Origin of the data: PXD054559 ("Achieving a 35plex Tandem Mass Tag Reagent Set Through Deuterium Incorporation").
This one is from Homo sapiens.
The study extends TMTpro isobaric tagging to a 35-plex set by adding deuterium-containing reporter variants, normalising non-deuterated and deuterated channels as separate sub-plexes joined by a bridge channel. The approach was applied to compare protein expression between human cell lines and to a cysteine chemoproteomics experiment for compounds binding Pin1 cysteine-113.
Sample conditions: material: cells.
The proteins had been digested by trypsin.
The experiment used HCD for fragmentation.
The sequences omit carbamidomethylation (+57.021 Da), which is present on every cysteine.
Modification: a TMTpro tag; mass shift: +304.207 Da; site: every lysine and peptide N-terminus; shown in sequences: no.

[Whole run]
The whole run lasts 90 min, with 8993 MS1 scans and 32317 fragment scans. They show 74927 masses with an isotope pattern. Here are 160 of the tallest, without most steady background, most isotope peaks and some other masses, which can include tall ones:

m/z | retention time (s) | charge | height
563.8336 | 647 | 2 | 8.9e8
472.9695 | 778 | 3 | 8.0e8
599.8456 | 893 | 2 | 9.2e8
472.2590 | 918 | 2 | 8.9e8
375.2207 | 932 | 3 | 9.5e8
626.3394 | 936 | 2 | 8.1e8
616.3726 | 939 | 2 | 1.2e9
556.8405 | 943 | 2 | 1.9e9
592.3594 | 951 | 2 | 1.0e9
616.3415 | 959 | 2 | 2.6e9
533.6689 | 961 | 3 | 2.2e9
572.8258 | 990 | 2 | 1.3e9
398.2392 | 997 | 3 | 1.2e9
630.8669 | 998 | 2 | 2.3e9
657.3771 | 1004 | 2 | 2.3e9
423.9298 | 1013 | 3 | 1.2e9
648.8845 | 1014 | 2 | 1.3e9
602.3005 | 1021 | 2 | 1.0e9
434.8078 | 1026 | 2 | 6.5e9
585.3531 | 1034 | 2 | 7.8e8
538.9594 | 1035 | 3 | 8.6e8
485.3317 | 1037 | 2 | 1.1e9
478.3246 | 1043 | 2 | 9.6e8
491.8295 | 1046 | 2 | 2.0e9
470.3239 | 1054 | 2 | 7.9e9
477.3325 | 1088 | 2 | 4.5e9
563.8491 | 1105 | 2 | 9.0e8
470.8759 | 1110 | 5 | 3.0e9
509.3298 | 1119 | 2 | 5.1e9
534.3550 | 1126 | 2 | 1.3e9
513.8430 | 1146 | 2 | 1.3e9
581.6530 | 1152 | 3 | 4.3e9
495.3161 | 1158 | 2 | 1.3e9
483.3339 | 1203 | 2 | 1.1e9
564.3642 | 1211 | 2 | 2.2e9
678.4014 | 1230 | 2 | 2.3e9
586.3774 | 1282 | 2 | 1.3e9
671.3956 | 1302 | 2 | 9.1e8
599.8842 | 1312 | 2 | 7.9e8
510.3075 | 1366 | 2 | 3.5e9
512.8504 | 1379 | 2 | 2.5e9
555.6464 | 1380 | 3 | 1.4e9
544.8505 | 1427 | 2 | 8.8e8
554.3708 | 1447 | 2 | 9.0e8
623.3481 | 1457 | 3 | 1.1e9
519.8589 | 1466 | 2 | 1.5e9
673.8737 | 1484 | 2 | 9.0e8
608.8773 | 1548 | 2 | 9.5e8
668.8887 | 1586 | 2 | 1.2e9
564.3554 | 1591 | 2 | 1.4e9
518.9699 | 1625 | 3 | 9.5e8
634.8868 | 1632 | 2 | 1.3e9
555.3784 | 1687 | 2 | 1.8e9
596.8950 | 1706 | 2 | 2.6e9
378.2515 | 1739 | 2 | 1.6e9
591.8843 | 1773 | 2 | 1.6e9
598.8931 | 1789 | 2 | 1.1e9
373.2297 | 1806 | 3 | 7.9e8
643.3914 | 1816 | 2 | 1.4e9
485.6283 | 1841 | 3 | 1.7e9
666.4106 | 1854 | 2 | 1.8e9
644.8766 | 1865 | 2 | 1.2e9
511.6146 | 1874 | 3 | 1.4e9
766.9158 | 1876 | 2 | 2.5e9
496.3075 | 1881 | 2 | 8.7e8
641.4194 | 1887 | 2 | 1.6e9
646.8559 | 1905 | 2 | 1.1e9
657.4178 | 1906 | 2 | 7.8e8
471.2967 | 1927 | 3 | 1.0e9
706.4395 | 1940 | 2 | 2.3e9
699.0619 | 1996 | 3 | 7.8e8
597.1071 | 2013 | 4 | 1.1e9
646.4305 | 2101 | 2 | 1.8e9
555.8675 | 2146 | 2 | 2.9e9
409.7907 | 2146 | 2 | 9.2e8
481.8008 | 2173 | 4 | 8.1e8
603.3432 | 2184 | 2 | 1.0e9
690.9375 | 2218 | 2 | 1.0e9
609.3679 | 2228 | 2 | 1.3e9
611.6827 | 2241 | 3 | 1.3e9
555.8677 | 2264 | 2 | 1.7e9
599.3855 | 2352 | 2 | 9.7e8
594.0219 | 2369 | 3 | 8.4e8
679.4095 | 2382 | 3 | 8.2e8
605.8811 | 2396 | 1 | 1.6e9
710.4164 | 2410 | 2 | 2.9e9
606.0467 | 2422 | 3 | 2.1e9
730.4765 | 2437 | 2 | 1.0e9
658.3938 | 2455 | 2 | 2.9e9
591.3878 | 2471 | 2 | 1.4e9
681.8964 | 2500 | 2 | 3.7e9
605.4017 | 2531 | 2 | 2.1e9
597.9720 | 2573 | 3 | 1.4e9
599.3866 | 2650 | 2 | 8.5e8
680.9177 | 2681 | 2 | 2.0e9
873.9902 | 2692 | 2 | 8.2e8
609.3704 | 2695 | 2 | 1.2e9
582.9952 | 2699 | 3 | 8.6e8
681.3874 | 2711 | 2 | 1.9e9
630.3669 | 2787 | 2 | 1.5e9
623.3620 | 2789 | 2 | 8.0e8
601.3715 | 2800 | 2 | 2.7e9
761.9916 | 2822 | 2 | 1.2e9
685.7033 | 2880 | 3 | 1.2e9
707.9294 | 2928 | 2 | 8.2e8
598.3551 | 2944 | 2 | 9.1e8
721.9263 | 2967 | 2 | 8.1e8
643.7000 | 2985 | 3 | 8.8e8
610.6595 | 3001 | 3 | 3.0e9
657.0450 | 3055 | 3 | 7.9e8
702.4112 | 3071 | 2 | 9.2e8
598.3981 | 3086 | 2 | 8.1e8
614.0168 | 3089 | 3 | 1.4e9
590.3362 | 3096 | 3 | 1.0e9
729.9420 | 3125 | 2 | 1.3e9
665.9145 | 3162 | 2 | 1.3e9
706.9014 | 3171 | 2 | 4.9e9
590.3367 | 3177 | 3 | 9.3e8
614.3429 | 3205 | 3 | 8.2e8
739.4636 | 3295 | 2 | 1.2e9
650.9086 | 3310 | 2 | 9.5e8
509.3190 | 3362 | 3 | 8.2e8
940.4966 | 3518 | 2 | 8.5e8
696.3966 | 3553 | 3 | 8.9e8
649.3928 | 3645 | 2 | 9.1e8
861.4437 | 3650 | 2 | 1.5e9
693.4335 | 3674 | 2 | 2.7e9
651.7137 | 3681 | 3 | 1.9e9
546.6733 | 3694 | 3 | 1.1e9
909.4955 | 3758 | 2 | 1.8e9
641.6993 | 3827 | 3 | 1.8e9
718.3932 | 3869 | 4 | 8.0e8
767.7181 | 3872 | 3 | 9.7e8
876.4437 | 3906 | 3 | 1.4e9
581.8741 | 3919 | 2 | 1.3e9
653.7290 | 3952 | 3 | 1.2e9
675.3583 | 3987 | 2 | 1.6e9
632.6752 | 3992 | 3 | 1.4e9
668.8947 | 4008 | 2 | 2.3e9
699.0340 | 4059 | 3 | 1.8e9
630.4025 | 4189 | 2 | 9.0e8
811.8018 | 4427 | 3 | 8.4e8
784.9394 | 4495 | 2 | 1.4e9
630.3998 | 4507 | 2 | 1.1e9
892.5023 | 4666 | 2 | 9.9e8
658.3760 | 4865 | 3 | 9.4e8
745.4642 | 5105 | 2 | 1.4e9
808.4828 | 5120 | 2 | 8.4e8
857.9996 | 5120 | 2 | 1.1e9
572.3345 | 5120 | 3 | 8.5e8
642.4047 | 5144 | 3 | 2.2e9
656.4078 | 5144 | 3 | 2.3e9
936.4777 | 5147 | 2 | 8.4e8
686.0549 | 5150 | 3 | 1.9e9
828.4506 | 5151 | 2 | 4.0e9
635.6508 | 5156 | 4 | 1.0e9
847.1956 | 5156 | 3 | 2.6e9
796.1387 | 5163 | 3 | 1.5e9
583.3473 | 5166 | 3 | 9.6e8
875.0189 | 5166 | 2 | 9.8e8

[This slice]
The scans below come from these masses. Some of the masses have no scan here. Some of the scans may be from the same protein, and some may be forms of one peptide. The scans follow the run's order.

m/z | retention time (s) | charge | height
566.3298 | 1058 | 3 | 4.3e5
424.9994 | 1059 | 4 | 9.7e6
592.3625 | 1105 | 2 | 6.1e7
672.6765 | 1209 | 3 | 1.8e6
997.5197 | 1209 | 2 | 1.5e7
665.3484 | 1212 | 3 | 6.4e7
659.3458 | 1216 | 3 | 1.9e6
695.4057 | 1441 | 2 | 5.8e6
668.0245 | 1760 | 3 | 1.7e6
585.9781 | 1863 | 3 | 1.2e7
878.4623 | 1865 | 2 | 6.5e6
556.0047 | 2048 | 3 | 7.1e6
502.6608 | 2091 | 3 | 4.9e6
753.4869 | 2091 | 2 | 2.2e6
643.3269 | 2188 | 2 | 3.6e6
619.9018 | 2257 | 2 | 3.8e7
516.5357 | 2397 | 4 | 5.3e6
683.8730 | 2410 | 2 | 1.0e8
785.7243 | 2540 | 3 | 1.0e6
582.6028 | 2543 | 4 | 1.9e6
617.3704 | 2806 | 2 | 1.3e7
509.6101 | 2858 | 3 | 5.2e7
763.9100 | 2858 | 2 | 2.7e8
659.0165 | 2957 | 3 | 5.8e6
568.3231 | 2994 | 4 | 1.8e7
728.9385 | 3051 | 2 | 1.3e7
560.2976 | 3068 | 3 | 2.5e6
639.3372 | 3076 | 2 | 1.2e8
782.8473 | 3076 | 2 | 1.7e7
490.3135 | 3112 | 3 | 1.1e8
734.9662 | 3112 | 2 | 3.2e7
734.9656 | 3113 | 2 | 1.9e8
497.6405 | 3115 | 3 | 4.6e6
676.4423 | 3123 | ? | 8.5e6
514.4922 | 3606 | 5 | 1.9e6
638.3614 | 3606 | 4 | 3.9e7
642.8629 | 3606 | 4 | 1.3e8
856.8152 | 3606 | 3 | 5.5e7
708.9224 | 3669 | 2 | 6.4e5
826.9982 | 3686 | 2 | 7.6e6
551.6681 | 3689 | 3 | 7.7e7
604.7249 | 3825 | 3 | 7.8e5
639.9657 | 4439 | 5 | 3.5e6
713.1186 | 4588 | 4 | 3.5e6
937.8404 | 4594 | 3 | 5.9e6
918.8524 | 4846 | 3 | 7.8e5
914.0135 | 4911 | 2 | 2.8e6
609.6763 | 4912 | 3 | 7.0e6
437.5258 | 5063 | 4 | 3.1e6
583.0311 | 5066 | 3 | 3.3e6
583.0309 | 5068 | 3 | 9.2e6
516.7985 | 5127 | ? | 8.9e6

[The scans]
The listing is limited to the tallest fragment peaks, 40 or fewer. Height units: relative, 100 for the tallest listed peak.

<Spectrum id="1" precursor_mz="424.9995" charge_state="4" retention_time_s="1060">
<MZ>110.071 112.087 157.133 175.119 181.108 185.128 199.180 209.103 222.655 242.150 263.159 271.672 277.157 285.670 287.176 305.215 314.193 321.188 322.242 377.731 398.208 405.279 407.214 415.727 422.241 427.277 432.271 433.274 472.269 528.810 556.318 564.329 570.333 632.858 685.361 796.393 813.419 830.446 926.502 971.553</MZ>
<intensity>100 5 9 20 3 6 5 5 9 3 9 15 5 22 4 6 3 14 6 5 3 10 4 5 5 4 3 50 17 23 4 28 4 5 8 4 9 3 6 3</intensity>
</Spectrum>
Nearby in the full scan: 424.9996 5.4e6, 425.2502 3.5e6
Match: QHALLQEELRR
ID confidence: firm, 99%
Source protein: Rho guanine nucleotide exchange factor 2 (ARHGEF2, Q92974)
Peak identities: 175.119: y1, 222.655: y3++, 287.176: y4++, 830.446: y6, 415.727: y6++, 472.269: y7++, 528.810: y8++, 564.329: y9++, 632.858: y10++, 422.241: y10+++, 433.274: b1, 570.333: b2, 285.670: b2++, 321.188: b3++, 377.731: b4++, 314.193: y2-NH3, 427.277: y3-NH3, 556.318: y4-NH3, 685.361: y5-NH3, 813.419: y6-NH3, 407.214: y6-NH3++, 926.502: y7-NH3, 277.157: b2-NH3++, 405.279: a1, 157.133: AL-CO internal, 181.108: HA-CO internal, 185.128: AL internal, 209.103: HA internal, 242.150: LQ internal, 110.071: H immonium, 112.087: R-NH3 immonium, 305.215: cleaved tag

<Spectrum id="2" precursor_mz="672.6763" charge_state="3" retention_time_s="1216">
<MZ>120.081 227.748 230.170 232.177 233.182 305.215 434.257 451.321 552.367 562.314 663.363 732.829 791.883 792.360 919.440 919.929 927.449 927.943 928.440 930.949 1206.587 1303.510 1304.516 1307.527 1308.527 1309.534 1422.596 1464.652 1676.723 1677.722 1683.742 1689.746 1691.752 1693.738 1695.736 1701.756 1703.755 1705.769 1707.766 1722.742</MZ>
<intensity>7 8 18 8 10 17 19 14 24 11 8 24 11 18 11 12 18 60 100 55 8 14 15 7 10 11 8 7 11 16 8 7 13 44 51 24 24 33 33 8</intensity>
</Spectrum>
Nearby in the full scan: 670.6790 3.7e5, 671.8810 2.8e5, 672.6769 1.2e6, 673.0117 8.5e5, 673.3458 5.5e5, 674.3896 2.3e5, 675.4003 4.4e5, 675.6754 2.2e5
Match: EQTFSGGTSQDTK, carrying a sodium ion in place of a proton (+21.982 Da) at an undetermined site
ID confidence: tentative, 40%
Source protein: Thyroid hormone receptor-associated protein 3 (THRAP3, Q9Y2W1), if the peptide is right
Peak identities: 451.321: y1, 552.367: y2, 1206.587: y9, 791.883: y12++, 434.257: b1, 562.314: b2, 663.363: b3, 1464.652: b11, 120.081: F immonium, 305.215: cleaved tag

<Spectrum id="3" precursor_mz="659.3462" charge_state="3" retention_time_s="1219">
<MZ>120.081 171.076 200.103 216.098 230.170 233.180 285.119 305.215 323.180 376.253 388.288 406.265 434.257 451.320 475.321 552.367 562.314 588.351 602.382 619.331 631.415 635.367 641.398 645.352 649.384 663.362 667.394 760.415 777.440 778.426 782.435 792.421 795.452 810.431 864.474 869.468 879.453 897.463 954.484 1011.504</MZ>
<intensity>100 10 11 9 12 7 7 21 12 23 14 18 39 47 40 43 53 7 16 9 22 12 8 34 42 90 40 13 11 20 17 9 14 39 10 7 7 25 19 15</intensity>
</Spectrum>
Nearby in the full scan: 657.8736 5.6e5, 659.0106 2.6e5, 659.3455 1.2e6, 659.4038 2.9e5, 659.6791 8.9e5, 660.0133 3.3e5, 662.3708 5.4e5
Match: EQTFSGGTS[-18.0106]QDTK
ID confidence: fair, 65%
Other candidates: EQTFSGGT[-18.0106]SQDTK - speculative, 25%
Same sequence; the site is what is uncertain.
Source protein: Thyroid hormone receptor-associated protein 3 (THRAP3, Q9Y2W1)
Peak identities (best match): 451.320: y1, 552.367: y2, 667.394: y3, 795.452: y4, 864.474: y5, 434.257: b1, 562.314: b2, 663.362: b3, 810.431: b4, 897.463: b5, 954.484: b6, 1011.504: b7, 649.384: y3-H2O, 777.440: y4-H2O, 778.426: y4-NH3, 645.352: b3-H2O, 792.421: b4-H2O, 879.453: b5-H2O, 406.265: a1, 635.367: a3, 782.435: a4, 869.468: a5, 171.076: TS[-18.0106] internal, 216.098: GGT internal, 285.119: GGTS[-18.0106] internal, 120.081: F immonium, 305.215: cleaved tag

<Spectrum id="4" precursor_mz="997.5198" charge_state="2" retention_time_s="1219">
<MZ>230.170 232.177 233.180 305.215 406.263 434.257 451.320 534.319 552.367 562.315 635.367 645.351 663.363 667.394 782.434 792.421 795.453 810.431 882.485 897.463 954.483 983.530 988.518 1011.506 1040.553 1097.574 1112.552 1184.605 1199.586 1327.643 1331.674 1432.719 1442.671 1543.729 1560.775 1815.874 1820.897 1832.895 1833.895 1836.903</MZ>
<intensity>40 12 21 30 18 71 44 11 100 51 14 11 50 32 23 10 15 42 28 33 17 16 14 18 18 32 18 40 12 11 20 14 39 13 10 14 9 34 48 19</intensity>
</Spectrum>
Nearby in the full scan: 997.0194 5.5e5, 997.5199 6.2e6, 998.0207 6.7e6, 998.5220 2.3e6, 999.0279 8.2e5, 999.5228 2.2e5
Match: EQTFSGGTSQDTK
ID confidence: firm, 99%
Source protein: Thyroid hormone receptor-associated protein 3 (THRAP3, Q9Y2W1)
Peak identities: 451.320: y1, 552.367: y2, 667.394: y3, 795.453: y4, 882.485: y5, 983.530: y6, 1040.553: y7, 1097.574: y8, 1184.605: y9, 1331.674: y10, 1432.719: y11, 1560.775: y12, 434.257: b1, 562.315: b2, 663.363: b3, 810.431: b4, 897.463: b5, 954.483: b6, 1011.506: b7, 1112.552: b8, 1199.586: b9, 1327.643: b10, 1442.671: b11, 1543.729: b12, 645.351: b3-H2O, 792.421: b4-H2O, 406.263: a1, 534.319: a2, 635.367: a3, 782.434: a4, 988.518: prec-H2O++, 305.215: cleaved tag

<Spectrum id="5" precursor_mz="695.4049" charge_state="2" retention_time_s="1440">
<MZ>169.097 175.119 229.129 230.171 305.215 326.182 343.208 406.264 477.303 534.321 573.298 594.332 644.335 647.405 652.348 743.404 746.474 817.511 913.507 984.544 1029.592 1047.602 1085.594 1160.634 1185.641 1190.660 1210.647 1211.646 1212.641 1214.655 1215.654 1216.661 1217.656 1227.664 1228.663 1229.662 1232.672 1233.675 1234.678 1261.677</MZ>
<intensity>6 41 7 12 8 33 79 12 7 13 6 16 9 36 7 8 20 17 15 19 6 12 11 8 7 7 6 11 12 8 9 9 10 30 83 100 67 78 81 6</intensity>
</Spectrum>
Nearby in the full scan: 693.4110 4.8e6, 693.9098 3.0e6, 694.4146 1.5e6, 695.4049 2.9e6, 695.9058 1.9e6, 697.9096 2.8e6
Match: TAGLVATEPAR
ID confidence: firm, 99%
Source protein: Calpain-15 (CAPN15, O75808)
Peak identities: 175.119: y1, 343.208: y3, 573.298: y5, 644.335: y6, 743.404: y7, 913.507: y9, 984.544: y10, 406.264: b1, 477.303: b2, 534.321: b3, 647.405: b4, 746.474: b5, 817.511: b6, 1047.602: b8, 229.129: y2-NH3, 326.182: y3-NH3, 1029.592: b8-H2O, 305.215: cleaved tag

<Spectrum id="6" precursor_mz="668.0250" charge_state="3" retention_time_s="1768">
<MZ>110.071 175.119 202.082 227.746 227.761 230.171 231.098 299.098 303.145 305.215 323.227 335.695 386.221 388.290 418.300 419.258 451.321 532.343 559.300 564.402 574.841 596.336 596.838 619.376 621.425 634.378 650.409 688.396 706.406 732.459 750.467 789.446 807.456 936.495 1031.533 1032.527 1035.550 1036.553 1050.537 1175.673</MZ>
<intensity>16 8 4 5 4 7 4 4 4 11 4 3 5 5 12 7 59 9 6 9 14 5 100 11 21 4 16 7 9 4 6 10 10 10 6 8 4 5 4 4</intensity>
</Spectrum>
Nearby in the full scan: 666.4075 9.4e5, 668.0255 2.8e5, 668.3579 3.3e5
Match: INSSTENSDEGLK
ID confidence: firm, 99%
Source protein: DNA excision repair protein ERCC-5 (ERCC5, P28715)
Peak identities: 451.321: y1, 564.402: y2, 621.425: y3, 750.467: y4, 418.300: b1, 532.343: b2, 619.376: b3, 706.406: b4, 807.456: b5, 936.495: b6, 1050.537: b7, 732.459: y4-H2O, 688.396: b4-H2O, 789.446: b5-H2O, 1032.527: b7-H2O, 202.082: NS internal, 231.098: TE internal, 305.215: cleaved tag

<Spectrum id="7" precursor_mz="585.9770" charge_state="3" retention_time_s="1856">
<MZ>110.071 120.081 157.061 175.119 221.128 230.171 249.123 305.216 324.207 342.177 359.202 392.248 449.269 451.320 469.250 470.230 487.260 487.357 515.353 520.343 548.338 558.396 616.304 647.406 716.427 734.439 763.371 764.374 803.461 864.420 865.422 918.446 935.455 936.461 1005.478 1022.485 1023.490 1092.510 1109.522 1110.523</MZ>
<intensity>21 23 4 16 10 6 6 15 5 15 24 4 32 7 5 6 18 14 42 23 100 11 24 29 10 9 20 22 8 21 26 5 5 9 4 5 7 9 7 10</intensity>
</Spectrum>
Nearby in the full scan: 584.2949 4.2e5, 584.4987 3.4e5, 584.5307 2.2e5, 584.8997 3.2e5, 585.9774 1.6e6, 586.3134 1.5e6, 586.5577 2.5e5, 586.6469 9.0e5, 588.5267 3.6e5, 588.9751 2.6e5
Match: SGVVSSATFEQPSR
ID confidence: firm, 99%
Source protein: CDP-diacylglycerol--glycerol-3-phosphate 3-phosphatidyltransferase, mitochondrial (PGS1, Q32NB8)
Peak identities: 175.119: y1, 359.202: y3, 487.260: y4, 616.304: y5, 763.371: y6, 864.420: y7, 935.455: y8, 1022.485: y9, 1109.522: y10, 392.248: b1, 449.269: b2, 548.338: b3, 647.406: b4, 734.439: b5, 342.177: y3-NH3, 469.250: y4-H2O, 470.230: y4-NH3, 918.446: y8-NH3, 1005.478: y9-NH3, 1092.510: y10-NH3, 716.427: b5-H2O, 803.461: b6-H2O, 520.343: a3, 221.128: TF-CO internal, 249.123: TF internal, 120.081: F immonium, 305.216: cleaved tag

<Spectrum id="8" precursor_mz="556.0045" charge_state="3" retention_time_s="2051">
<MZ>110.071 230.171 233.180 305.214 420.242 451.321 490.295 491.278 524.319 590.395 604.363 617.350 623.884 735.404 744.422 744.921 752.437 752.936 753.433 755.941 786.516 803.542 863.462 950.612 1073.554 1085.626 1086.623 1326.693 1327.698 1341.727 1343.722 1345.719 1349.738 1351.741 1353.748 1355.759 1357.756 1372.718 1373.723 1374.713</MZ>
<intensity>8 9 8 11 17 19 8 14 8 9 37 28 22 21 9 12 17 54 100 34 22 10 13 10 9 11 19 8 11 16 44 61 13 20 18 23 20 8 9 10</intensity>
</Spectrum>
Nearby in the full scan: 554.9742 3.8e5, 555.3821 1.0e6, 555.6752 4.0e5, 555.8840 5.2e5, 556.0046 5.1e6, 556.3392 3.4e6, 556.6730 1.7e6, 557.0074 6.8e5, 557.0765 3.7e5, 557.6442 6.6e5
Match: DALMQPVRK
ID confidence: firm, 99%
Source protein: Vacuolar protein sorting-associated protein 4B (VPS4B, O75351)
Peak identities: 451.321: y1, 803.542: y4, 623.884: y8++, 420.242: b1, 491.278: b2, 604.363: b3, 735.404: b4, 863.462: b5, 590.395: y2-NH3, 786.516: y4-NH3, 305.214: cleaved tag

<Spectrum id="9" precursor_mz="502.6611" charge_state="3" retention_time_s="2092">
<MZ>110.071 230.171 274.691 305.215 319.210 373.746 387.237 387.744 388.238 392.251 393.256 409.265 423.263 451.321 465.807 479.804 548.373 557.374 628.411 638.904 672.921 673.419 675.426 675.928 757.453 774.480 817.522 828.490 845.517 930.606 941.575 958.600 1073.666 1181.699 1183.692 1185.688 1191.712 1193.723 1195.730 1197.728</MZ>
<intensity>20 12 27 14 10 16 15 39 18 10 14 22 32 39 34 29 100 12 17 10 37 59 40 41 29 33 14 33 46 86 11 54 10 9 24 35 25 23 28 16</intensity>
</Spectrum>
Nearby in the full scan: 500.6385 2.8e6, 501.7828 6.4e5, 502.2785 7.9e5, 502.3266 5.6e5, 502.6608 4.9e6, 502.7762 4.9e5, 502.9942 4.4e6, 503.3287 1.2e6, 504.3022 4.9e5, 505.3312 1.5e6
Match: RLAEALPK
ID confidence: firm, 99%
Source protein: Transcription factor BTF3 (BTF3, P20290)
Peak identities: 451.321: y1, 548.373: y2, 274.691: y2++, 774.480: b4, 387.744: b4++, 845.517: b5, 423.263: b5++, 958.600: b6, 479.804: b6++, 557.374: b2-NH3, 628.411: b3-NH3, 757.453: b4-NH3, 828.490: b5-NH3, 941.575: b6-NH3, 817.522: a5, 930.606: a6, 305.215: cleaved tag

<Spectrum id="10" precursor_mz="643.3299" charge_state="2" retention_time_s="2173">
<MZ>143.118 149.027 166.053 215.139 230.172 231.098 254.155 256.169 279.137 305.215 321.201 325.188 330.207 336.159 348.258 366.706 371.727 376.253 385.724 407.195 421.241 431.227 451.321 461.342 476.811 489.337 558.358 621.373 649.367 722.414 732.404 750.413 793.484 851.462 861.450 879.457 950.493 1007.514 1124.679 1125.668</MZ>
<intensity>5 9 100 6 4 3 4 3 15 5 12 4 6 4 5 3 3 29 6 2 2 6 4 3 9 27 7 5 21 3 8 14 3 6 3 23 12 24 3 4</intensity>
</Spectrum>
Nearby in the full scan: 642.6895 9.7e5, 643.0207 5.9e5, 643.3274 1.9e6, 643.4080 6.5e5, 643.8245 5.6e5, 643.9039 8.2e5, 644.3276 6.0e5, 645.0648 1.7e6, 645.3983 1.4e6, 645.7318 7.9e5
Match: AICTEAGLM[+15.9949]
ID confidence: firm, 99%
Source protein: 26S proteasome regulatory subunit 4 (PSMC1, P62191)
Peak identities: 166.053: y1, 279.137: y2, 336.159: y3, 407.195: y4, 376.253: b1, 489.337: b2, 649.367: b3, 750.413: b4, 879.457: b5, 950.493: b6, 1007.514: b7, 215.139: y2-CH4SO, 732.404: b4-H2O, 861.450: b5-H2O, 348.258: a1, 461.342: a2, 621.373: a3, 722.414: a4, 851.462: a5, 231.098: TE internal, 305.215: cleaved tag

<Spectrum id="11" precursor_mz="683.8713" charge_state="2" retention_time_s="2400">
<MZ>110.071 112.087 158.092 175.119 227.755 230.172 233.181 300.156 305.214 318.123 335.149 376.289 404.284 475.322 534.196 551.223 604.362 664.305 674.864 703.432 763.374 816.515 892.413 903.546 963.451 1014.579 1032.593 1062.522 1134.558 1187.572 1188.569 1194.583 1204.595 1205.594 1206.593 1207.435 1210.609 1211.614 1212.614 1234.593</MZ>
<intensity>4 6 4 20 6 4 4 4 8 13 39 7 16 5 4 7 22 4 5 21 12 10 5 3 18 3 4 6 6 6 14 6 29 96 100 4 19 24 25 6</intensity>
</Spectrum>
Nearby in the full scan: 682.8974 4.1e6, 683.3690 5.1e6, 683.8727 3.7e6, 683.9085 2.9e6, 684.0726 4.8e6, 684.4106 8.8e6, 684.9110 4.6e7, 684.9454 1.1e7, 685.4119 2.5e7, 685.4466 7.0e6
Match: VAEVLSECR
ID confidence: firm, 99%
Source protein: Short transient receptor potential channel 4-associated protein (TRPC4AP, Q8TEL6)
Peak identities: 175.119: y1, 335.149: y2, 551.223: y4, 664.305: y5, 763.374: y6, 892.413: y7, 963.451: y8, 404.284: b1, 475.322: b2, 604.362: b3, 703.432: b4, 816.515: b5, 903.546: b6, 1032.593: b7, 158.092: y1-NH3, 318.123: y2-NH3, 534.196: y4-NH3, 1014.579: b7-H2O, 376.289: a1, 674.864: prec-H2O++, 300.156: AEV internal, 112.087: R-NH3 immonium, 305.214: cleaved tag

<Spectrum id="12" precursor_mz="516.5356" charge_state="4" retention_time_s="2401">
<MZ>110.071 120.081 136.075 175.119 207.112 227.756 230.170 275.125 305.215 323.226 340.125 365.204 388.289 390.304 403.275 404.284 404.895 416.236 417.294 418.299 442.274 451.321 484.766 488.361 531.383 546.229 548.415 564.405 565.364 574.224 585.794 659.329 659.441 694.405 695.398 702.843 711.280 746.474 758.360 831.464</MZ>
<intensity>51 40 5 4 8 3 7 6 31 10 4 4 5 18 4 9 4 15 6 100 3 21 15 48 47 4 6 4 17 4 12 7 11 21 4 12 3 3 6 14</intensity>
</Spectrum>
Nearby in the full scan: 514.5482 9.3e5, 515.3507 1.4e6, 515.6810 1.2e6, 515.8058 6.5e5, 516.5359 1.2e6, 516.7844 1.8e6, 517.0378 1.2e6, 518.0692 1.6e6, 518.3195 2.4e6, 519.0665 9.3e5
Match: LLQSFSDHHENK
ID confidence: firm, 99%
Source protein: Short transient receptor potential channel 4-associated protein (TRPC4AP, Q8TEL6)
Peak identities: 451.321: y1, 565.364: y2, 694.405: y3, 831.464: y4, 416.236: y4++, 484.766: y5++, 585.794: y7++, 659.329: y8++, 702.843: y9++, 418.299: b1, 531.383: b2, 659.441: b3, 746.474: b4, 758.360: y10-NH3++, 390.304: a1, 275.125: HH internal, 340.125: SDH internal, 110.071: H immonium, 120.081: F immonium, 305.215: cleaved tag

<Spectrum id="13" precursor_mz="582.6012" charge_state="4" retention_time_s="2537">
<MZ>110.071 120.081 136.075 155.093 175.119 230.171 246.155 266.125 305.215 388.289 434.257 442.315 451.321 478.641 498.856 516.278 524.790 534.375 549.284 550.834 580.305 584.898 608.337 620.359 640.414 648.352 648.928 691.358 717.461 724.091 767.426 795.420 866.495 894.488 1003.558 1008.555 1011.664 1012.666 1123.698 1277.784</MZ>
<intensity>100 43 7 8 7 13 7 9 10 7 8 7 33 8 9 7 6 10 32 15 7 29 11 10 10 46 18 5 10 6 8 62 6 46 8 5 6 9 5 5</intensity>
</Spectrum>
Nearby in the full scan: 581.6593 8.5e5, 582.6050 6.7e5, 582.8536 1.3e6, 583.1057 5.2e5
Match: EDVFVHQTAIKK
ID confidence: firm, 99%
Source protein: Y-box-binding protein 1 (YBX1, P67809) (or a close relative)
Peak identities: 451.321: y1, 442.315: y2++, 498.856: y3++, 534.375: y4++, 584.898: y5++, 648.928: y6++, 717.461: y7++, 478.641: y7+++, 434.257: b1, 549.284: b2, 648.352: b3, 795.420: b4, 894.488: b5, 516.278: b6++, 580.305: b7++, 640.414: y6-NH3++, 620.359: a3, 767.426: a4, 866.495: a5, 266.125: HQ internal, 110.071: H immonium, 120.081: F immonium, 305.215: cleaved tag

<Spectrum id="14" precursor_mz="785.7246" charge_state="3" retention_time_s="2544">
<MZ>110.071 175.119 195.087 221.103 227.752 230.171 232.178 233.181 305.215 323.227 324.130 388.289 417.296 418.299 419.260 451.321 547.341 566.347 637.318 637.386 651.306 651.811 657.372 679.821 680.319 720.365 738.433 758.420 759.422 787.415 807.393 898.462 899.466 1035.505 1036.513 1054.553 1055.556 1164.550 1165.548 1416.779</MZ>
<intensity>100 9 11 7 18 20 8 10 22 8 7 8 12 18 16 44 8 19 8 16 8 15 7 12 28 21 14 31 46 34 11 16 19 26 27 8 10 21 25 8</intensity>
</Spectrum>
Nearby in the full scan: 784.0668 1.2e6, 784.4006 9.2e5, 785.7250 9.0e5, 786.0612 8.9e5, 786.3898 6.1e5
Match: NWDSLDEHGVCTADK
ID confidence: firm, 99%
Source protein: Mitochondrial tRNA-specific 2-thiouridylase 1 (TRMU, O75648)
Peak identities: 451.321: y1, 566.347: y2, 637.386: y3, 738.433: y4, 898.462: y5, 1054.553: y7, 419.260: b1, 720.365: b3, 807.393: b4, 1035.505: b6, 1164.550: b7, 651.306: b8++, 679.821: b9++, 195.087: HG internal, 324.130: EHG internal, 110.071: H immonium, 305.215: cleaved tag, 1036.513: b6 iso1, 1055.556: y7 iso1, 1165.548: b7 iso1

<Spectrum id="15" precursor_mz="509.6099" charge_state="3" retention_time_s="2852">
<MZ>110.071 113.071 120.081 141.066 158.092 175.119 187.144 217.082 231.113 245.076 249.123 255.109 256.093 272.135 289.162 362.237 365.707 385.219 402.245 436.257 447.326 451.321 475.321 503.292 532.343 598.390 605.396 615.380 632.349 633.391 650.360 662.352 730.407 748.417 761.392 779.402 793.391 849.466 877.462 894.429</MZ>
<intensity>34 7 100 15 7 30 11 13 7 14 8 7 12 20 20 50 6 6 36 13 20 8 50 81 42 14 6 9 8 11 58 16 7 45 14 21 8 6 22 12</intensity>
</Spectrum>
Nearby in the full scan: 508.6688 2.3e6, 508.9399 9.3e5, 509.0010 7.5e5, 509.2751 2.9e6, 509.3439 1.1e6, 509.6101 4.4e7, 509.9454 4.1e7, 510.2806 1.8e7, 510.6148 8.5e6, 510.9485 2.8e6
Match: GIGTDEFTLNR
ID confidence: firm, 99%
Source protein: Annexin A3 (ANXA3, P12429)
Peak identities: 175.119: y1, 289.162: y2, 402.245: y3, 503.292: y4, 650.360: y5, 779.402: y6, 894.429: y7, 362.237: b1, 475.321: b2, 532.343: b3, 633.391: b4, 748.417: b5, 877.462: b6, 158.092: y1-NH3, 272.135: y2-NH3, 385.219: y3-NH3, 632.349: y5-H2O, 761.392: y6-H2O, 615.380: b4-H2O, 730.407: b5-H2O, 447.326: a2, 605.396: a4, 849.466: a6, 217.082: TD internal, 231.113: FT-H2O internal, 245.076: DE internal, 249.123: FT internal, 120.081: F immonium

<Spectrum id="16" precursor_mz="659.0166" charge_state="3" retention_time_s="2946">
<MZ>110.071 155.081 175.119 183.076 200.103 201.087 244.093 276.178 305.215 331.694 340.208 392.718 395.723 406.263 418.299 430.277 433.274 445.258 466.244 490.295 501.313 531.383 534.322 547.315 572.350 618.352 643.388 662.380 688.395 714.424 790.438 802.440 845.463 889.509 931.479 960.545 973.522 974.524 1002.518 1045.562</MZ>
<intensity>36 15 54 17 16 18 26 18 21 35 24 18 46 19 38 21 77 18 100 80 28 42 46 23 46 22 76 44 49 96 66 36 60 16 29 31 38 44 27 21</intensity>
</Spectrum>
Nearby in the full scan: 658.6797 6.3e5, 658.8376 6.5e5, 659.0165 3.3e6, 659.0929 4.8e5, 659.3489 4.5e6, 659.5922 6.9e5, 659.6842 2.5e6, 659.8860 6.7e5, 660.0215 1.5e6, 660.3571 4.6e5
Match: QGPTNEAQMAAAAALAR
ID confidence: firm, 99%
Source protein: UBX domain-containing protein 6 (UBXN6, Q9BZV1)
Peak identities: 175.119: y1, 430.277: y4, 501.313: y5, 572.350: y6, 643.388: y7, 714.424: y8, 845.463: y9, 973.522: y10, 433.274: b1, 490.295: b2, 688.395: b4, 802.440: b5, 931.479: b6, 1002.518: b7, 974.524: a7, 155.081: GP internal, 183.076: EA-H2O internal, 200.103: AQ internal, 201.087: EA internal, 244.093: NE internal, 305.215: cleaved tag

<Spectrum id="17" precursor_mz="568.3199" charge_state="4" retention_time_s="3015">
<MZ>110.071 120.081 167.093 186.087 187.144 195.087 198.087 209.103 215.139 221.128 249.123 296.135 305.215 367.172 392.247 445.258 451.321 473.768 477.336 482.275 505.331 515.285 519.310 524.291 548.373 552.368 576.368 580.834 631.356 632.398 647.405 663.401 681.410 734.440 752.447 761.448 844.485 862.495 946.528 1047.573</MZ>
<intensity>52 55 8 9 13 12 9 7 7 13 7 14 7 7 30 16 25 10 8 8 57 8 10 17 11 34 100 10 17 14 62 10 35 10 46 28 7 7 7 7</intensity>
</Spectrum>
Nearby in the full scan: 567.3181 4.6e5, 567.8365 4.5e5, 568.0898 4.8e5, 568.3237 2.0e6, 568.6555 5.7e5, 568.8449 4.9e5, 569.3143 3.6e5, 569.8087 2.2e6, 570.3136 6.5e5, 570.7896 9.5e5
Match: SLAANTFTITGHAETK
ID confidence: firm, 99%
Source protein: Transcription factor BTF3 (BTF3, P20290)
Peak identities: 451.321: y1, 552.368: y2, 681.410: y3, 752.447: y4, 445.258: y5++, 946.528: y6, 473.768: y6++, 1047.573: y7, 524.291: y7++, 580.834: y8++, 631.356: y9++, 392.247: b1, 505.331: b2, 576.368: b3, 647.405: b4, 761.448: b5, 862.495: b6, 663.401: y3-H2O, 734.440: y4-H2O, 515.285: y7-H2O++, 844.485: b6-H2O, 477.336: a2, 548.373: a3, 167.093: GH-CO internal, 186.087: AN internal, 187.144: TI-CO internal, 195.087: GH internal, 209.103: HA internal, 215.139: TI internal, 221.128: TF-CO internal, 249.123: TF internal, 296.135: TGH internal, 367.172: TGHA internal, 110.071: H immonium, 120.081: F immonium, 305.215: cleaved tag

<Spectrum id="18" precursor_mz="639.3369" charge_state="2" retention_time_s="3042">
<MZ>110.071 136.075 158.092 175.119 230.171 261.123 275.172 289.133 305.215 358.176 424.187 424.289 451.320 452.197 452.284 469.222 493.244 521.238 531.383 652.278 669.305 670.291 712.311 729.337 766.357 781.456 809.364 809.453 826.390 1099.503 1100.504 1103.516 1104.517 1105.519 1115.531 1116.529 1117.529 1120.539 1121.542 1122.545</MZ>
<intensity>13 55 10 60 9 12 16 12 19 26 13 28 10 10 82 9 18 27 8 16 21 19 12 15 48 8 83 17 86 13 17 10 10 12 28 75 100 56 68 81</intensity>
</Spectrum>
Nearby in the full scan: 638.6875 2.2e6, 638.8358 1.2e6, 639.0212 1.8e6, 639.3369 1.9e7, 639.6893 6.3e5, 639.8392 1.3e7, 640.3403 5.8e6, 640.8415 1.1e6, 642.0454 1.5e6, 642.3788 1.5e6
Match: FPPYYMR
ID confidence: firm, 98%
Source protein: Y-box-binding protein 1 (YBX1, P67809)
Peak identities: 175.119: y1, 469.222: y3, 729.337: y5, 826.390: y6, 452.284: b1, 809.453: b4, 158.092: y1-NH3, 289.133: y2-NH3, 452.197: y3-NH3, 712.311: y5-NH3, 809.364: y6-NH3, 424.289: a1, 781.456: a4, 358.176: PPY internal, 424.187: PYY internal, 521.238: PPYY internal, 652.278: PPYYM internal, 136.075: Y immonium, 305.215: cleaved tag

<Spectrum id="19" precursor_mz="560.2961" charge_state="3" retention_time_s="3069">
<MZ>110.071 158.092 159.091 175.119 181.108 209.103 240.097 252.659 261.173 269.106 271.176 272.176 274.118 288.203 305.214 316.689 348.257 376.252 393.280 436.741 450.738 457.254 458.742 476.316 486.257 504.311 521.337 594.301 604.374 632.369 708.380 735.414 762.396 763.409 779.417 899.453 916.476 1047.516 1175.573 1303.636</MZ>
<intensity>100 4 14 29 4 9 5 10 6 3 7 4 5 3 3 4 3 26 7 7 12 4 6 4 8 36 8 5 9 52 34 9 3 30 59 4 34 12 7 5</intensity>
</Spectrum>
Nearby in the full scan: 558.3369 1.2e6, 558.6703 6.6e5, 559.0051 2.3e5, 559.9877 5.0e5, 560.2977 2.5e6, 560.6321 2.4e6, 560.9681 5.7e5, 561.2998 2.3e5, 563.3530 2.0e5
Match: AQQMHAFSWIR
ID confidence: firm, 99%
Source protein: DNA-binding protein RFX7 (RFX7, Q2KHR2)
Peak identities: 175.119: y1, 288.203: y2, 708.380: y5, 779.417: y6, 916.476: y7, 458.742: y7++, 1047.516: y8, 1175.573: y9, 1303.636: y10, 376.252: b1, 504.311: b2, 632.369: b3, 763.409: b4, 450.738: b5++, 486.257: b6++, 158.092: y1-NH3, 271.176: y2-NH3, 457.254: y3-NH3, 762.396: y6-NH3, 899.453: y7-NH3, 594.301: b8-H2O++, 348.257: a1, 476.316: a2, 604.374: a3, 735.414: a4, 181.108: HA-CO internal, 209.103: HA internal, 269.106: MH internal, 274.118: SW internal, 110.071: H immonium, 159.091: W immonium, 305.214: cleaved tag

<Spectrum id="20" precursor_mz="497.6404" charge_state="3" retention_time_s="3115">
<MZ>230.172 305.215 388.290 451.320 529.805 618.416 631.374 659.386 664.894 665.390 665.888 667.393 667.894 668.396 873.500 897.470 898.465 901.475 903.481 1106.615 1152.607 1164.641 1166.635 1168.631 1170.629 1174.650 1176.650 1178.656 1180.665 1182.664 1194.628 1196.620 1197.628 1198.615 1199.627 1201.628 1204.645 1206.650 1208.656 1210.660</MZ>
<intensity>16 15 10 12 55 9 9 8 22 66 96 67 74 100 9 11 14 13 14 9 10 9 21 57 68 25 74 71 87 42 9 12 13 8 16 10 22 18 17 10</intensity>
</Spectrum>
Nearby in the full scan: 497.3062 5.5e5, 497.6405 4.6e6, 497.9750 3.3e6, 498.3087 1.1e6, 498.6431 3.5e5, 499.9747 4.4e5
Match: no confident match

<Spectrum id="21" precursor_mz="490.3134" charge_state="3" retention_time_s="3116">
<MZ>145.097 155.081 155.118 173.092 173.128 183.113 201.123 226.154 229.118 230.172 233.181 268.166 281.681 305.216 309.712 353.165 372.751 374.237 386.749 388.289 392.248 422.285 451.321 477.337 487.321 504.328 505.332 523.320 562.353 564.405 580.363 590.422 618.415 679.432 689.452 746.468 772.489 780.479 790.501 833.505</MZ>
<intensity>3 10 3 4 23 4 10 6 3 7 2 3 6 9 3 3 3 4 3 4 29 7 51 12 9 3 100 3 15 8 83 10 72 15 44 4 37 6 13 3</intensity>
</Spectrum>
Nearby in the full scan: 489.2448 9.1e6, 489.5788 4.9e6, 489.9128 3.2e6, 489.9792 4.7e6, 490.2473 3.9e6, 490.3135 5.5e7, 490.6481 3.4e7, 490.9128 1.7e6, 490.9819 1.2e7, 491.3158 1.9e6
Match: SLIATVEK
ID confidence: firm, 99%
Source protein: Cullin-4B (CUL4B, Q13620)
Peak identities: 451.321: y1, 580.363: y2, 679.432: y3, 780.479: y4, 392.248: b1, 505.332: b2, 618.415: b3, 689.452: b4, 790.501: b5, 562.353: y2-H2O, 281.681: y2-H2O++, 833.505: y5-H2O, 487.321: b2-H2O, 772.489: b5-H2O, 477.337: a2, 590.422: a3, 145.097: AT-CO internal, 155.081: AT-H2O internal, 173.092: AT internal, 173.128: TV-CO internal, 183.113: TV-H2O internal, 201.123: TV internal, 229.118: VE internal, 305.216: cleaved tag

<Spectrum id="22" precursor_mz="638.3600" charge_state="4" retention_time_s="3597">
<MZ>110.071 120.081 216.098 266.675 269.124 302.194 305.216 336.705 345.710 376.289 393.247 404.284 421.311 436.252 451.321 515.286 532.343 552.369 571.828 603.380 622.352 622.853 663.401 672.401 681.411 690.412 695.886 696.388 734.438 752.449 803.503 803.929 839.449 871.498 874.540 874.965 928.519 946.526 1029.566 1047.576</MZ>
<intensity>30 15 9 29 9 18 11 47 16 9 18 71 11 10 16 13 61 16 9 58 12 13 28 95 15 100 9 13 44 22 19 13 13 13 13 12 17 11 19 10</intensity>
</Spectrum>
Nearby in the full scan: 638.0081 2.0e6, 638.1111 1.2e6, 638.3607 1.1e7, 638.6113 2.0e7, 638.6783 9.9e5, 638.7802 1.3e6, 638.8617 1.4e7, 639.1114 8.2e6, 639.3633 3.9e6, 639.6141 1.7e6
Match: unassigned

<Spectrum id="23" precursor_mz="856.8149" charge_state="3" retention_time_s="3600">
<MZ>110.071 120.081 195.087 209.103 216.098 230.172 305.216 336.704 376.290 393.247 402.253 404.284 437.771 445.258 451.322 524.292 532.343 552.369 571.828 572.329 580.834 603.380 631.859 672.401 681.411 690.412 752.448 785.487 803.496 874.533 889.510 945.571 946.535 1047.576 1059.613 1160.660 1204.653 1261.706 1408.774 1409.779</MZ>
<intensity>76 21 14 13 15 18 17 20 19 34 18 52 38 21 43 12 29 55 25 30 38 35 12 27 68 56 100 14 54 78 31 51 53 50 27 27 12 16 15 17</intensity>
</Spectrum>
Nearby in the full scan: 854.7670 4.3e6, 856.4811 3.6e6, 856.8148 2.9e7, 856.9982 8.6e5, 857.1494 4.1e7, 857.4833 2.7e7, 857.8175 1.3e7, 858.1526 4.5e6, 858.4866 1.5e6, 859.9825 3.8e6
Against scan 17, the neutral mass is about 298.17 Da heavier. The peaks in common include that scan's y2, y3, y4, y5++, y6, y7, y7++ and y8++. Shifted by that mass: that scan's b1 to 690.412 (b4 here), b2 to 803.496 (b5 here), b3 to 874.533 (b6 here), b4 to 945.571 (b7 here), b5 to 1059.613 (b8 here).
Match: VQASLAANTFTITGHAETK
ID confidence: firm, 99%
Source protein: Transcription factor BTF3 (BTF3, P20290)
Peak identities: 451.322: y1, 552.369: y2, 681.411: y3, 752.448: y4, 889.510: y5, 445.258: y5++, 946.535: y6, 1047.576: y7, 524.292: y7++, 580.834: y8++, 1261.706: y9, 404.284: b1, 532.343: b2, 603.380: b3, 690.412: b4, 803.496: b5, 874.533: b6, 945.571: b7, 1059.613: b8, 1160.660: b9, 1408.774: b11, 571.828: y8-H2O++, 672.401: b4-H2O, 785.487: b5-H2O, 376.290: a1, 195.087: GH internal, 209.103: HA internal, 216.098: NT internal, 110.071: H immonium, 120.081: F immonium, 305.216: cleaved tag, 572.329: y8-H2O++ iso1, 1409.779: b11 iso1

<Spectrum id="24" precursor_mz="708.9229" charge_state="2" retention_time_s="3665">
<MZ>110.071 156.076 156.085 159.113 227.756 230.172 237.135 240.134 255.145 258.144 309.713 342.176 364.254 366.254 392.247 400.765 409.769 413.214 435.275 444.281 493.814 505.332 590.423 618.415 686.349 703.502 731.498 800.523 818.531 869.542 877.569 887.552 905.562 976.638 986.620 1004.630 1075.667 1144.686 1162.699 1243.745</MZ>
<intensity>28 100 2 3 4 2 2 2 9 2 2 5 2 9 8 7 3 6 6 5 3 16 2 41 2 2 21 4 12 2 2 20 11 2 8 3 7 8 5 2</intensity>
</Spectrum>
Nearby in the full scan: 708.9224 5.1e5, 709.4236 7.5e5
Match: SILISSVASVH
ID confidence: firm, 99%
Source protein: Cullin-4B (CUL4B, Q13620)
Peak identities: 156.076: y1, 255.145: y2, 342.176: y3, 413.214: y4, 686.349: y7, 392.247: b1, 505.332: b2, 618.415: b3, 731.498: b4, 818.531: b5, 905.562: b6, 1004.630: b7, 1075.667: b8, 1162.699: b9, 237.135: y2-H2O, 800.523: b5-H2O, 887.552: b6-H2O, 986.620: b7-H2O, 1144.686: b9-H2O, 364.254: a1, 590.423: a3, 703.502: a4, 877.569: a6, 976.638: a7, 240.134: SVA-H2O internal, 258.144: SVA internal, 110.071: H immonium

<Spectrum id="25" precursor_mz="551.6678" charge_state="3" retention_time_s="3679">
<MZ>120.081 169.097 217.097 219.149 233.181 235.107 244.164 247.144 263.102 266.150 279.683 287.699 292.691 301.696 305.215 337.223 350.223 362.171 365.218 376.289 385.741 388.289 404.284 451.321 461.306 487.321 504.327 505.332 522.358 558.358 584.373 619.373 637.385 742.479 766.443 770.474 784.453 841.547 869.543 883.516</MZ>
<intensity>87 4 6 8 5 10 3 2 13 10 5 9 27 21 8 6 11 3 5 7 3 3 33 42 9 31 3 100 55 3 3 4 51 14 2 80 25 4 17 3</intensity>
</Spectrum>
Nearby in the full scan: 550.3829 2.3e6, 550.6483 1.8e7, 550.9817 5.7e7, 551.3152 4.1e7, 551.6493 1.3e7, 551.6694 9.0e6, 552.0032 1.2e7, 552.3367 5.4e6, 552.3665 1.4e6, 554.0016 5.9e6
Match: VTPPAVFDAK
ID confidence: firm, 99%
Source protein: Annexin A3 (ANXA3, P12429)
Peak identities: 451.321: y1, 522.358: y2, 637.385: y3, 784.453: y4, 883.516: y5, 404.284: b1, 505.332: b2, 770.474: b5, 869.543: b6, 619.373: y3-H2O, 766.443: y4-H2O, 487.321: b2-H2O, 584.373: b3-H2O, 376.289: a1, 742.479: a5, 841.547: a6, 169.097: PA internal, 219.149: VF-CO internal, 235.107: FD-CO internal, 247.144: VF internal, 263.102: FD internal, 266.150: PPA internal, 362.171: VFD internal, 365.218: PPAV internal, 120.081: F immonium, 305.215: cleaved tag

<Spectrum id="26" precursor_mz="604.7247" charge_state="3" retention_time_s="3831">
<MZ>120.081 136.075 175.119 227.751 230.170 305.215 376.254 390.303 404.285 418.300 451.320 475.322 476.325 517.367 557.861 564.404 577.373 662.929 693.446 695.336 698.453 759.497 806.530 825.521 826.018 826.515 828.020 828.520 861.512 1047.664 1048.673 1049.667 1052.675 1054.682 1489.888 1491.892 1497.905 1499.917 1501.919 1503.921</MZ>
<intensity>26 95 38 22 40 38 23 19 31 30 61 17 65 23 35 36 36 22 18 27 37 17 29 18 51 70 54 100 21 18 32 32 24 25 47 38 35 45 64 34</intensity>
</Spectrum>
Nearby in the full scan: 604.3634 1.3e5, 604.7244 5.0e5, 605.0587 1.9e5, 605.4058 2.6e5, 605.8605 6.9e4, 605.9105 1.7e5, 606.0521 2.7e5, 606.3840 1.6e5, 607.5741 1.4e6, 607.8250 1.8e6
Match: ITKYPLLISR
ID confidence: firm, 99%
Source protein: Rho guanine nucleotide exchange factor 2 (ARHGEF2, Q92974)
Peak identities: 175.119: y1, 698.453: y6, 861.512: y7, 418.300: b1, 476.325: b3++, 557.861: b4++, 662.929: b6++, 390.303: a1, 136.075: Y immonium, 305.215: cleaved tag

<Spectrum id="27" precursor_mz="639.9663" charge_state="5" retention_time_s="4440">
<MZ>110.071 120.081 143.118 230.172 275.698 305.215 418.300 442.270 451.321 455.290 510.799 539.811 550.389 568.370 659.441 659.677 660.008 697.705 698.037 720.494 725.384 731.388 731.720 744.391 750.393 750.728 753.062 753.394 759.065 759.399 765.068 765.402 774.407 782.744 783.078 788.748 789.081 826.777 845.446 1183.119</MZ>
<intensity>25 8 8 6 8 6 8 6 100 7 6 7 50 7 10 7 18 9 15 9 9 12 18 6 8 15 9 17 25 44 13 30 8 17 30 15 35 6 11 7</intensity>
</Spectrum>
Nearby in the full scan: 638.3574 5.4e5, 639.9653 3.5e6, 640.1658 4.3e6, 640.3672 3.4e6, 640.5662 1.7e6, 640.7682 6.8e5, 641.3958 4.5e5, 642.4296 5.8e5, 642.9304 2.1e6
Match: ILQHSHGIEEERQDLTTALGLVK
ID confidence: good, 90%
Source protein: Rho guanine nucleotide exchange factor 2 (ARHGEF2, Q92974)
Peak identities: 451.321: y1, 550.389: y2, 275.698: y2++, 720.494: y4, 418.300: b1, 659.441: b3, 442.270: b5++, 510.799: b6++, 659.677: b14+++, 110.071: H immonium, 305.215: cleaved tag

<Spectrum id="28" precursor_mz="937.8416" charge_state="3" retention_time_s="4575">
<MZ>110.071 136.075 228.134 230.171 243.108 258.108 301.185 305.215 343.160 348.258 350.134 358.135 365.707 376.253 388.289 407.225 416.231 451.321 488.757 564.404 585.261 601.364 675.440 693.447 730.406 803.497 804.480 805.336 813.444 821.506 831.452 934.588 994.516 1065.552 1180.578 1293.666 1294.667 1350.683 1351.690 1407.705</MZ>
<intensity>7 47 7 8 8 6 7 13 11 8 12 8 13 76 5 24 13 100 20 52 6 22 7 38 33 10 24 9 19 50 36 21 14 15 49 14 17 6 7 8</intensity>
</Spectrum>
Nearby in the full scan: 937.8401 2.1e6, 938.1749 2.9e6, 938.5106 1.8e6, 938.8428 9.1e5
Match: APQETYADIGGLDNQIQEIK
ID confidence: firm, 99%
Source protein: 26S proteasome regulatory subunit 4 (PSMC1, P62191)
Peak identities: 451.321: y1, 564.404: y2, 693.447: y3, 821.506: y4, 934.588: y5, 376.253: b1, 601.364: b3, 730.406: b4, 831.452: b5, 994.516: b6, 1065.552: b7, 1180.578: b8, 1293.666: b9, 1350.683: b10, 1407.705: b11, 675.440: y3-H2O, 803.497: y4-H2O, 804.480: y4-NH3, 813.444: b5-H2O, 348.258: a1, 228.134: IGG internal, 243.108: NQ internal, 258.108: QE internal, 343.160: LDN internal, 350.134: YAD internal, 358.135: DNQ internal, 136.075: Y immonium, 305.215: cleaved tag, 1294.667: b9 iso1, 1351.690: b10 iso1

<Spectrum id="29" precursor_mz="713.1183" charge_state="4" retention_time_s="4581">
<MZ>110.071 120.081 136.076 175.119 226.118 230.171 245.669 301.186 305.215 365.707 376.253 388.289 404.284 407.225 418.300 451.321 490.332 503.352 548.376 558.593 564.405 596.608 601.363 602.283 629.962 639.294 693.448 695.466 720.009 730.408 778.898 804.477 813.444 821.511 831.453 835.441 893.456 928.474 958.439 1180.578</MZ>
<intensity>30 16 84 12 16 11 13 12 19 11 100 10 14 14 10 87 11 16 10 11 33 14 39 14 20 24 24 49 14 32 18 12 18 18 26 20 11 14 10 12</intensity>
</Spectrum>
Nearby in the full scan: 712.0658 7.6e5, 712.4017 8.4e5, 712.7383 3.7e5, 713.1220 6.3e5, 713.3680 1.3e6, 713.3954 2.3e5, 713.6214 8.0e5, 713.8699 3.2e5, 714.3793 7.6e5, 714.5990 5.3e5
Compared with scan 28, this peptide measures about 37.94 Da heavier. Recurring here: that scan's b3, b4, b5, b8, y1, y2, y3 and y4.
Match: APQETYADIGGLDNQIQEIK with a calcium ion in place of two protons (+37.947 Da) (unlocalised)
ID confidence: good, 90%
Source protein: 26S proteasome regulatory subunit 4 (PSMC1, P62191)
Peak identities: 451.321: y1, 564.405: y2, 693.448: y3, 821.511: y4, 778.898: y11++, 835.441: y12++, 928.474: y14++, 376.253: b1, 601.363: b3, 730.408: b4, 831.453: b5, 1180.578: b8, 804.477: y4-NH3, 813.444: b5-H2O, 226.118: PQ internal, 136.076: Y immonium, 305.215: cleaved tag

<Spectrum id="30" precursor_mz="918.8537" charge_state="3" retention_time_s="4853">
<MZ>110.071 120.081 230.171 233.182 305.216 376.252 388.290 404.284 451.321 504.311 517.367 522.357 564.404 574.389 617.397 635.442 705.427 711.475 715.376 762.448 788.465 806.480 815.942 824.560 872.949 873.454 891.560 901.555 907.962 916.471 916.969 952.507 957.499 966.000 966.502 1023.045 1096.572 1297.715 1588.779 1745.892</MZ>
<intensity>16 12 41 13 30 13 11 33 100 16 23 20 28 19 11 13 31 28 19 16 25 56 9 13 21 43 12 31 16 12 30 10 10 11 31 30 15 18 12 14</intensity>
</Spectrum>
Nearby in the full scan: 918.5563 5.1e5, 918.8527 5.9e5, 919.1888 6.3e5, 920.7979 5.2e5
Match: AQIHQFREDSLDSVLFLK
ID confidence: firm, 99%
Source protein: Cullin-4B (CUL4B, Q13620)
Peak identities: 451.321: y1, 564.404: y2, 711.475: y3, 824.560: y4, 376.252: b1, 504.311: b2, 617.397: b3, 715.376: b9++, 872.949: b12++, 916.471: b13++, 966.000: b14++, 1297.715: b8-NH3, 907.962: b13-NH3++, 957.499: b14-NH3++, 110.071: H immonium, 120.081: F immonium, 305.216: cleaved tag, 873.454: b12++ iso1

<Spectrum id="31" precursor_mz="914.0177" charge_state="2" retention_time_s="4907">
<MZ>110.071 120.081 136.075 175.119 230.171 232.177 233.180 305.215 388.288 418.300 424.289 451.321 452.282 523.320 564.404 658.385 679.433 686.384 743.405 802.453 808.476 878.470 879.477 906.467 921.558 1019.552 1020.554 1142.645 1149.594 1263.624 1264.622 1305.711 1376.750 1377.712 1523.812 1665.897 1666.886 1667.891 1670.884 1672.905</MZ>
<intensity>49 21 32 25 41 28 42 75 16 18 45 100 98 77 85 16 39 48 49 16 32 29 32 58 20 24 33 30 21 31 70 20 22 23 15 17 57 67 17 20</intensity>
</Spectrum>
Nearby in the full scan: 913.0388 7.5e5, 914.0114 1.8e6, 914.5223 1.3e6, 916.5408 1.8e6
Match: FAYGYIEDLK
ID confidence: firm, 99%
Source protein: Leukocyte elastase inhibitor (SERPINB1, P30740)
Peak identities: 451.321: y1, 564.404: y2, 679.433: y3, 808.476: y4, 921.558: y5, 452.282: b1, 523.320: b2, 686.384: b3, 743.405: b4, 906.467: b5, 1019.552: b6, 1263.624: b8, 424.289: a1, 658.385: a3, 878.470: a5, 120.081: F immonium, 136.075: Y immonium, 305.215: cleaved tag, 879.477: a5 iso1

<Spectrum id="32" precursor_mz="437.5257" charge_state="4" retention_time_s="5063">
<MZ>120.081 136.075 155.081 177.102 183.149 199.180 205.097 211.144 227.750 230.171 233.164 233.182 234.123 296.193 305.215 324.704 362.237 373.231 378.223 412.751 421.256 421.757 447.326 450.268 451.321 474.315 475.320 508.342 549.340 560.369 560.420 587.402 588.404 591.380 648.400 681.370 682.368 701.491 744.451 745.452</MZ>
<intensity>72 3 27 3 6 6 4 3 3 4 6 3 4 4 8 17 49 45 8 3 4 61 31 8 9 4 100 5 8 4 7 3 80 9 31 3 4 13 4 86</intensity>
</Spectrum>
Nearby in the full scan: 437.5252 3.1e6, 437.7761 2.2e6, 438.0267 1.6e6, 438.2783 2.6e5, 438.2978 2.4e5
Match: GILLFGPPGT[-18.0106]GK
ID confidence: good, 90%
Source protein: Vacuolar protein sorting-associated protein 4B (VPS4B, O75351) (or a close relative)
Peak identities: 451.321: y1, 508.342: y2, 591.380: y3, 296.193: y3++, 648.400: y4, 324.704: y4++, 745.452: y5, 373.231: y5++, 421.757: y6++, 450.268: y7++, 362.237: b1, 475.320: b2, 588.404: b3, 701.491: b4, 412.751: y6-H2O++, 447.326: a2, 155.081: GP internal, 177.102: FG-CO internal, 205.097: FG internal, 120.081: F immonium, 305.215: cleaved tag

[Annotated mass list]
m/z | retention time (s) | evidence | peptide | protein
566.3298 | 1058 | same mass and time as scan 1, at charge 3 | QHALLQEELRR | ARHGEF2
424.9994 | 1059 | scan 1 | QHALLQEELRR | ARHGEF2
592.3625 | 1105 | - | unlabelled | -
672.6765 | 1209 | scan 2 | EQTFSGGTSQDTK plus a sodium ion in place of a proton (+21.982 Da), site not determined (only a guess) | THRAP3, if the peptide is right
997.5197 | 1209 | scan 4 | EQTFSGGTSQDTK | THRAP3
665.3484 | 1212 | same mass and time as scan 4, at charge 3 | EQTFSGGTSQDTK | THRAP3
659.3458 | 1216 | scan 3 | EQTFSGGTS[-18.0106]QDTK (site uncertain) | THRAP3
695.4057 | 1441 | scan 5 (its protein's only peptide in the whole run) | TAGLVATEPAR | CAPN15 (rests on one peptide)
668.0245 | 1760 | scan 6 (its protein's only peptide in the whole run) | INSSTENSDEGLK | ERCC5 (rests on one peptide)
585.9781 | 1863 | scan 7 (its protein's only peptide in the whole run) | SGVVSSATFEQPSR | PGS1 (rests on one peptide)
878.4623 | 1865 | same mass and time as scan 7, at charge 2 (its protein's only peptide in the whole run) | SGVVSSATFEQPSR | PGS1 (rests on one peptide)
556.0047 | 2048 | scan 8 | DALMQPVRK | VPS4B
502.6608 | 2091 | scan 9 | RLAEALPK | BTF3
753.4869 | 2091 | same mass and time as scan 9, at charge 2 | RLAEALPK | BTF3
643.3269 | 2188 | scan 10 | AICTEAGLM[+15.9949] | PSMC1
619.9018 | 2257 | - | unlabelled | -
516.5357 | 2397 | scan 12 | LLQSFSDHHENK | TRPC4AP
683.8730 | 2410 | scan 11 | VAEVLSECR | TRPC4AP
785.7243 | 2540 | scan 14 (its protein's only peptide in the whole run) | NWDSLDEHGVCTADK | TRMU (rests on one peptide)
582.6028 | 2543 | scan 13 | EDVFVHQTAIKK | YBX1 (or a close relative)
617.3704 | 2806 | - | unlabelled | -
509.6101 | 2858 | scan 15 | GIGTDEFTLNR | ANXA3
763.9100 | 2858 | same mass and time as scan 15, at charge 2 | GIGTDEFTLNR | ANXA3
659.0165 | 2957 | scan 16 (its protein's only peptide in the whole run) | QGPTNEAQMAAAAALAR | UBXN6 (rests on one peptide)
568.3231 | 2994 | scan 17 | SLAANTFTITGHAETK | BTF3
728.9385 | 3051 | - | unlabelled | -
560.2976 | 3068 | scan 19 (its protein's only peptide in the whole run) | AQQMHAFSWIR | RFX7 (rests on one peptide)
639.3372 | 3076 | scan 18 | FPPYYMR | YBX1
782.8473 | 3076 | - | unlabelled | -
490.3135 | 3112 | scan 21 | SLIATVEK | CUL4B
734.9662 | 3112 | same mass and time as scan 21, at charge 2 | SLIATVEK | CUL4B
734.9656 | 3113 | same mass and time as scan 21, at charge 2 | SLIATVEK | CUL4B
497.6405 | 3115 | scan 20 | unlabelled | -
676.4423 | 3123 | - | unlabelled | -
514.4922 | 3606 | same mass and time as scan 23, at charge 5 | VQASLAANTFTITGHAETK | BTF3
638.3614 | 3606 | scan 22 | unlabelled | -
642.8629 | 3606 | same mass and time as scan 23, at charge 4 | VQASLAANTFTITGHAETK | BTF3
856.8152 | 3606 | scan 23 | VQASLAANTFTITGHAETK | BTF3
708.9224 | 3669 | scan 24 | SILISSVASVH | CUL4B
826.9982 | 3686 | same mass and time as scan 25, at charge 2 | VTPPAVFDAK | ANXA3
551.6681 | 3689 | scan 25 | VTPPAVFDAK | ANXA3
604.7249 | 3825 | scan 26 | ITKYPLLISR | ARHGEF2
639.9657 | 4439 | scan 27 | ILQHSHGIEEERQDLTTALGLVK | ARHGEF2
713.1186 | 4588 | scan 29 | APQETYADIGGLDNQIQEIK and a calcium ion in place of two protons (+37.947 Da), position not fixed by the fragments | PSMC1
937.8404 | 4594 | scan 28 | APQETYADIGGLDNQIQEIK | PSMC1
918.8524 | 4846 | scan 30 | AQIHQFREDSLDSVLFLK | CUL4B
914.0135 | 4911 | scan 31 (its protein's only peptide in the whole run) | FAYGYIEDLK | SERPINB1 (rests on one peptide)
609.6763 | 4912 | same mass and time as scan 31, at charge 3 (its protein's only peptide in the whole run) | FAYGYIEDLK | SERPINB1 (rests on one peptide)
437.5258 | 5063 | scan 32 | GILLFGPPGT[-18.0106]GK | VPS4B (or a close relative)
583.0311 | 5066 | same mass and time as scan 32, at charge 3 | GILLFGPPGT[-18.0106]GK | VPS4B (or a close relative)
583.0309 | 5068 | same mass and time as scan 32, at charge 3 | GILLFGPPGT[-18.0106]GK | VPS4B (or a close relative)
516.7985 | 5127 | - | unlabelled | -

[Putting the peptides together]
- Scans 1, 26 and 27: 3 peptides of Rho guanine nucleotide exchange factor 2 (ARHGEF2, Q92974). These scans cover residues 391-423 and 810-820 of its 986 residues.
- Scans 8 and 32: 2 peptides of Vacuolar protein sorting-associated protein 4B (VPS4B, O75351). These scans cover residues 169-180 and 347-355 of its 444 residues. 1 of the peptides could also come from a close relative.
- Scans 9, 17 and 23: 3 peptides of Transcription factor BTF3 (BTF3, P20290). These scans cover residues 123-141 and 164-171 of its 206 residues.
- Scans 10, 28 and 29: 2 peptides of 26S proteasome regulatory subunit 4 (PSMC1, P62191). These scans cover residues 179-198 and 397-405 of its 440 residues.
- Scans 11 and 12: 2 peptides of Short transient receptor potential channel 4-associated protein (TRPC4AP, Q8TEL6). These scans cover residues 461-472 and 646-654 of its 797 residues.
- Scans 13 and 18: 2 peptides of Y-box-binding protein 1 (YBX1, P67809). These scans cover residues 82-93 and 193-199 of its 324 residues. 1 of the peptides could also come from a close relative.
- Scans 15 and 25: 2 peptides of Annexin A3 (ANXA3, P12429). These scans cover residues 88-97 and 264-274 of its 323 residues.
- Scans 21, 24 and 30: 3 peptides of Cullin-4B (CUL4B, Q13620). These scans cover residues 161-171, 270-287 and 439-446 of its 913 residues.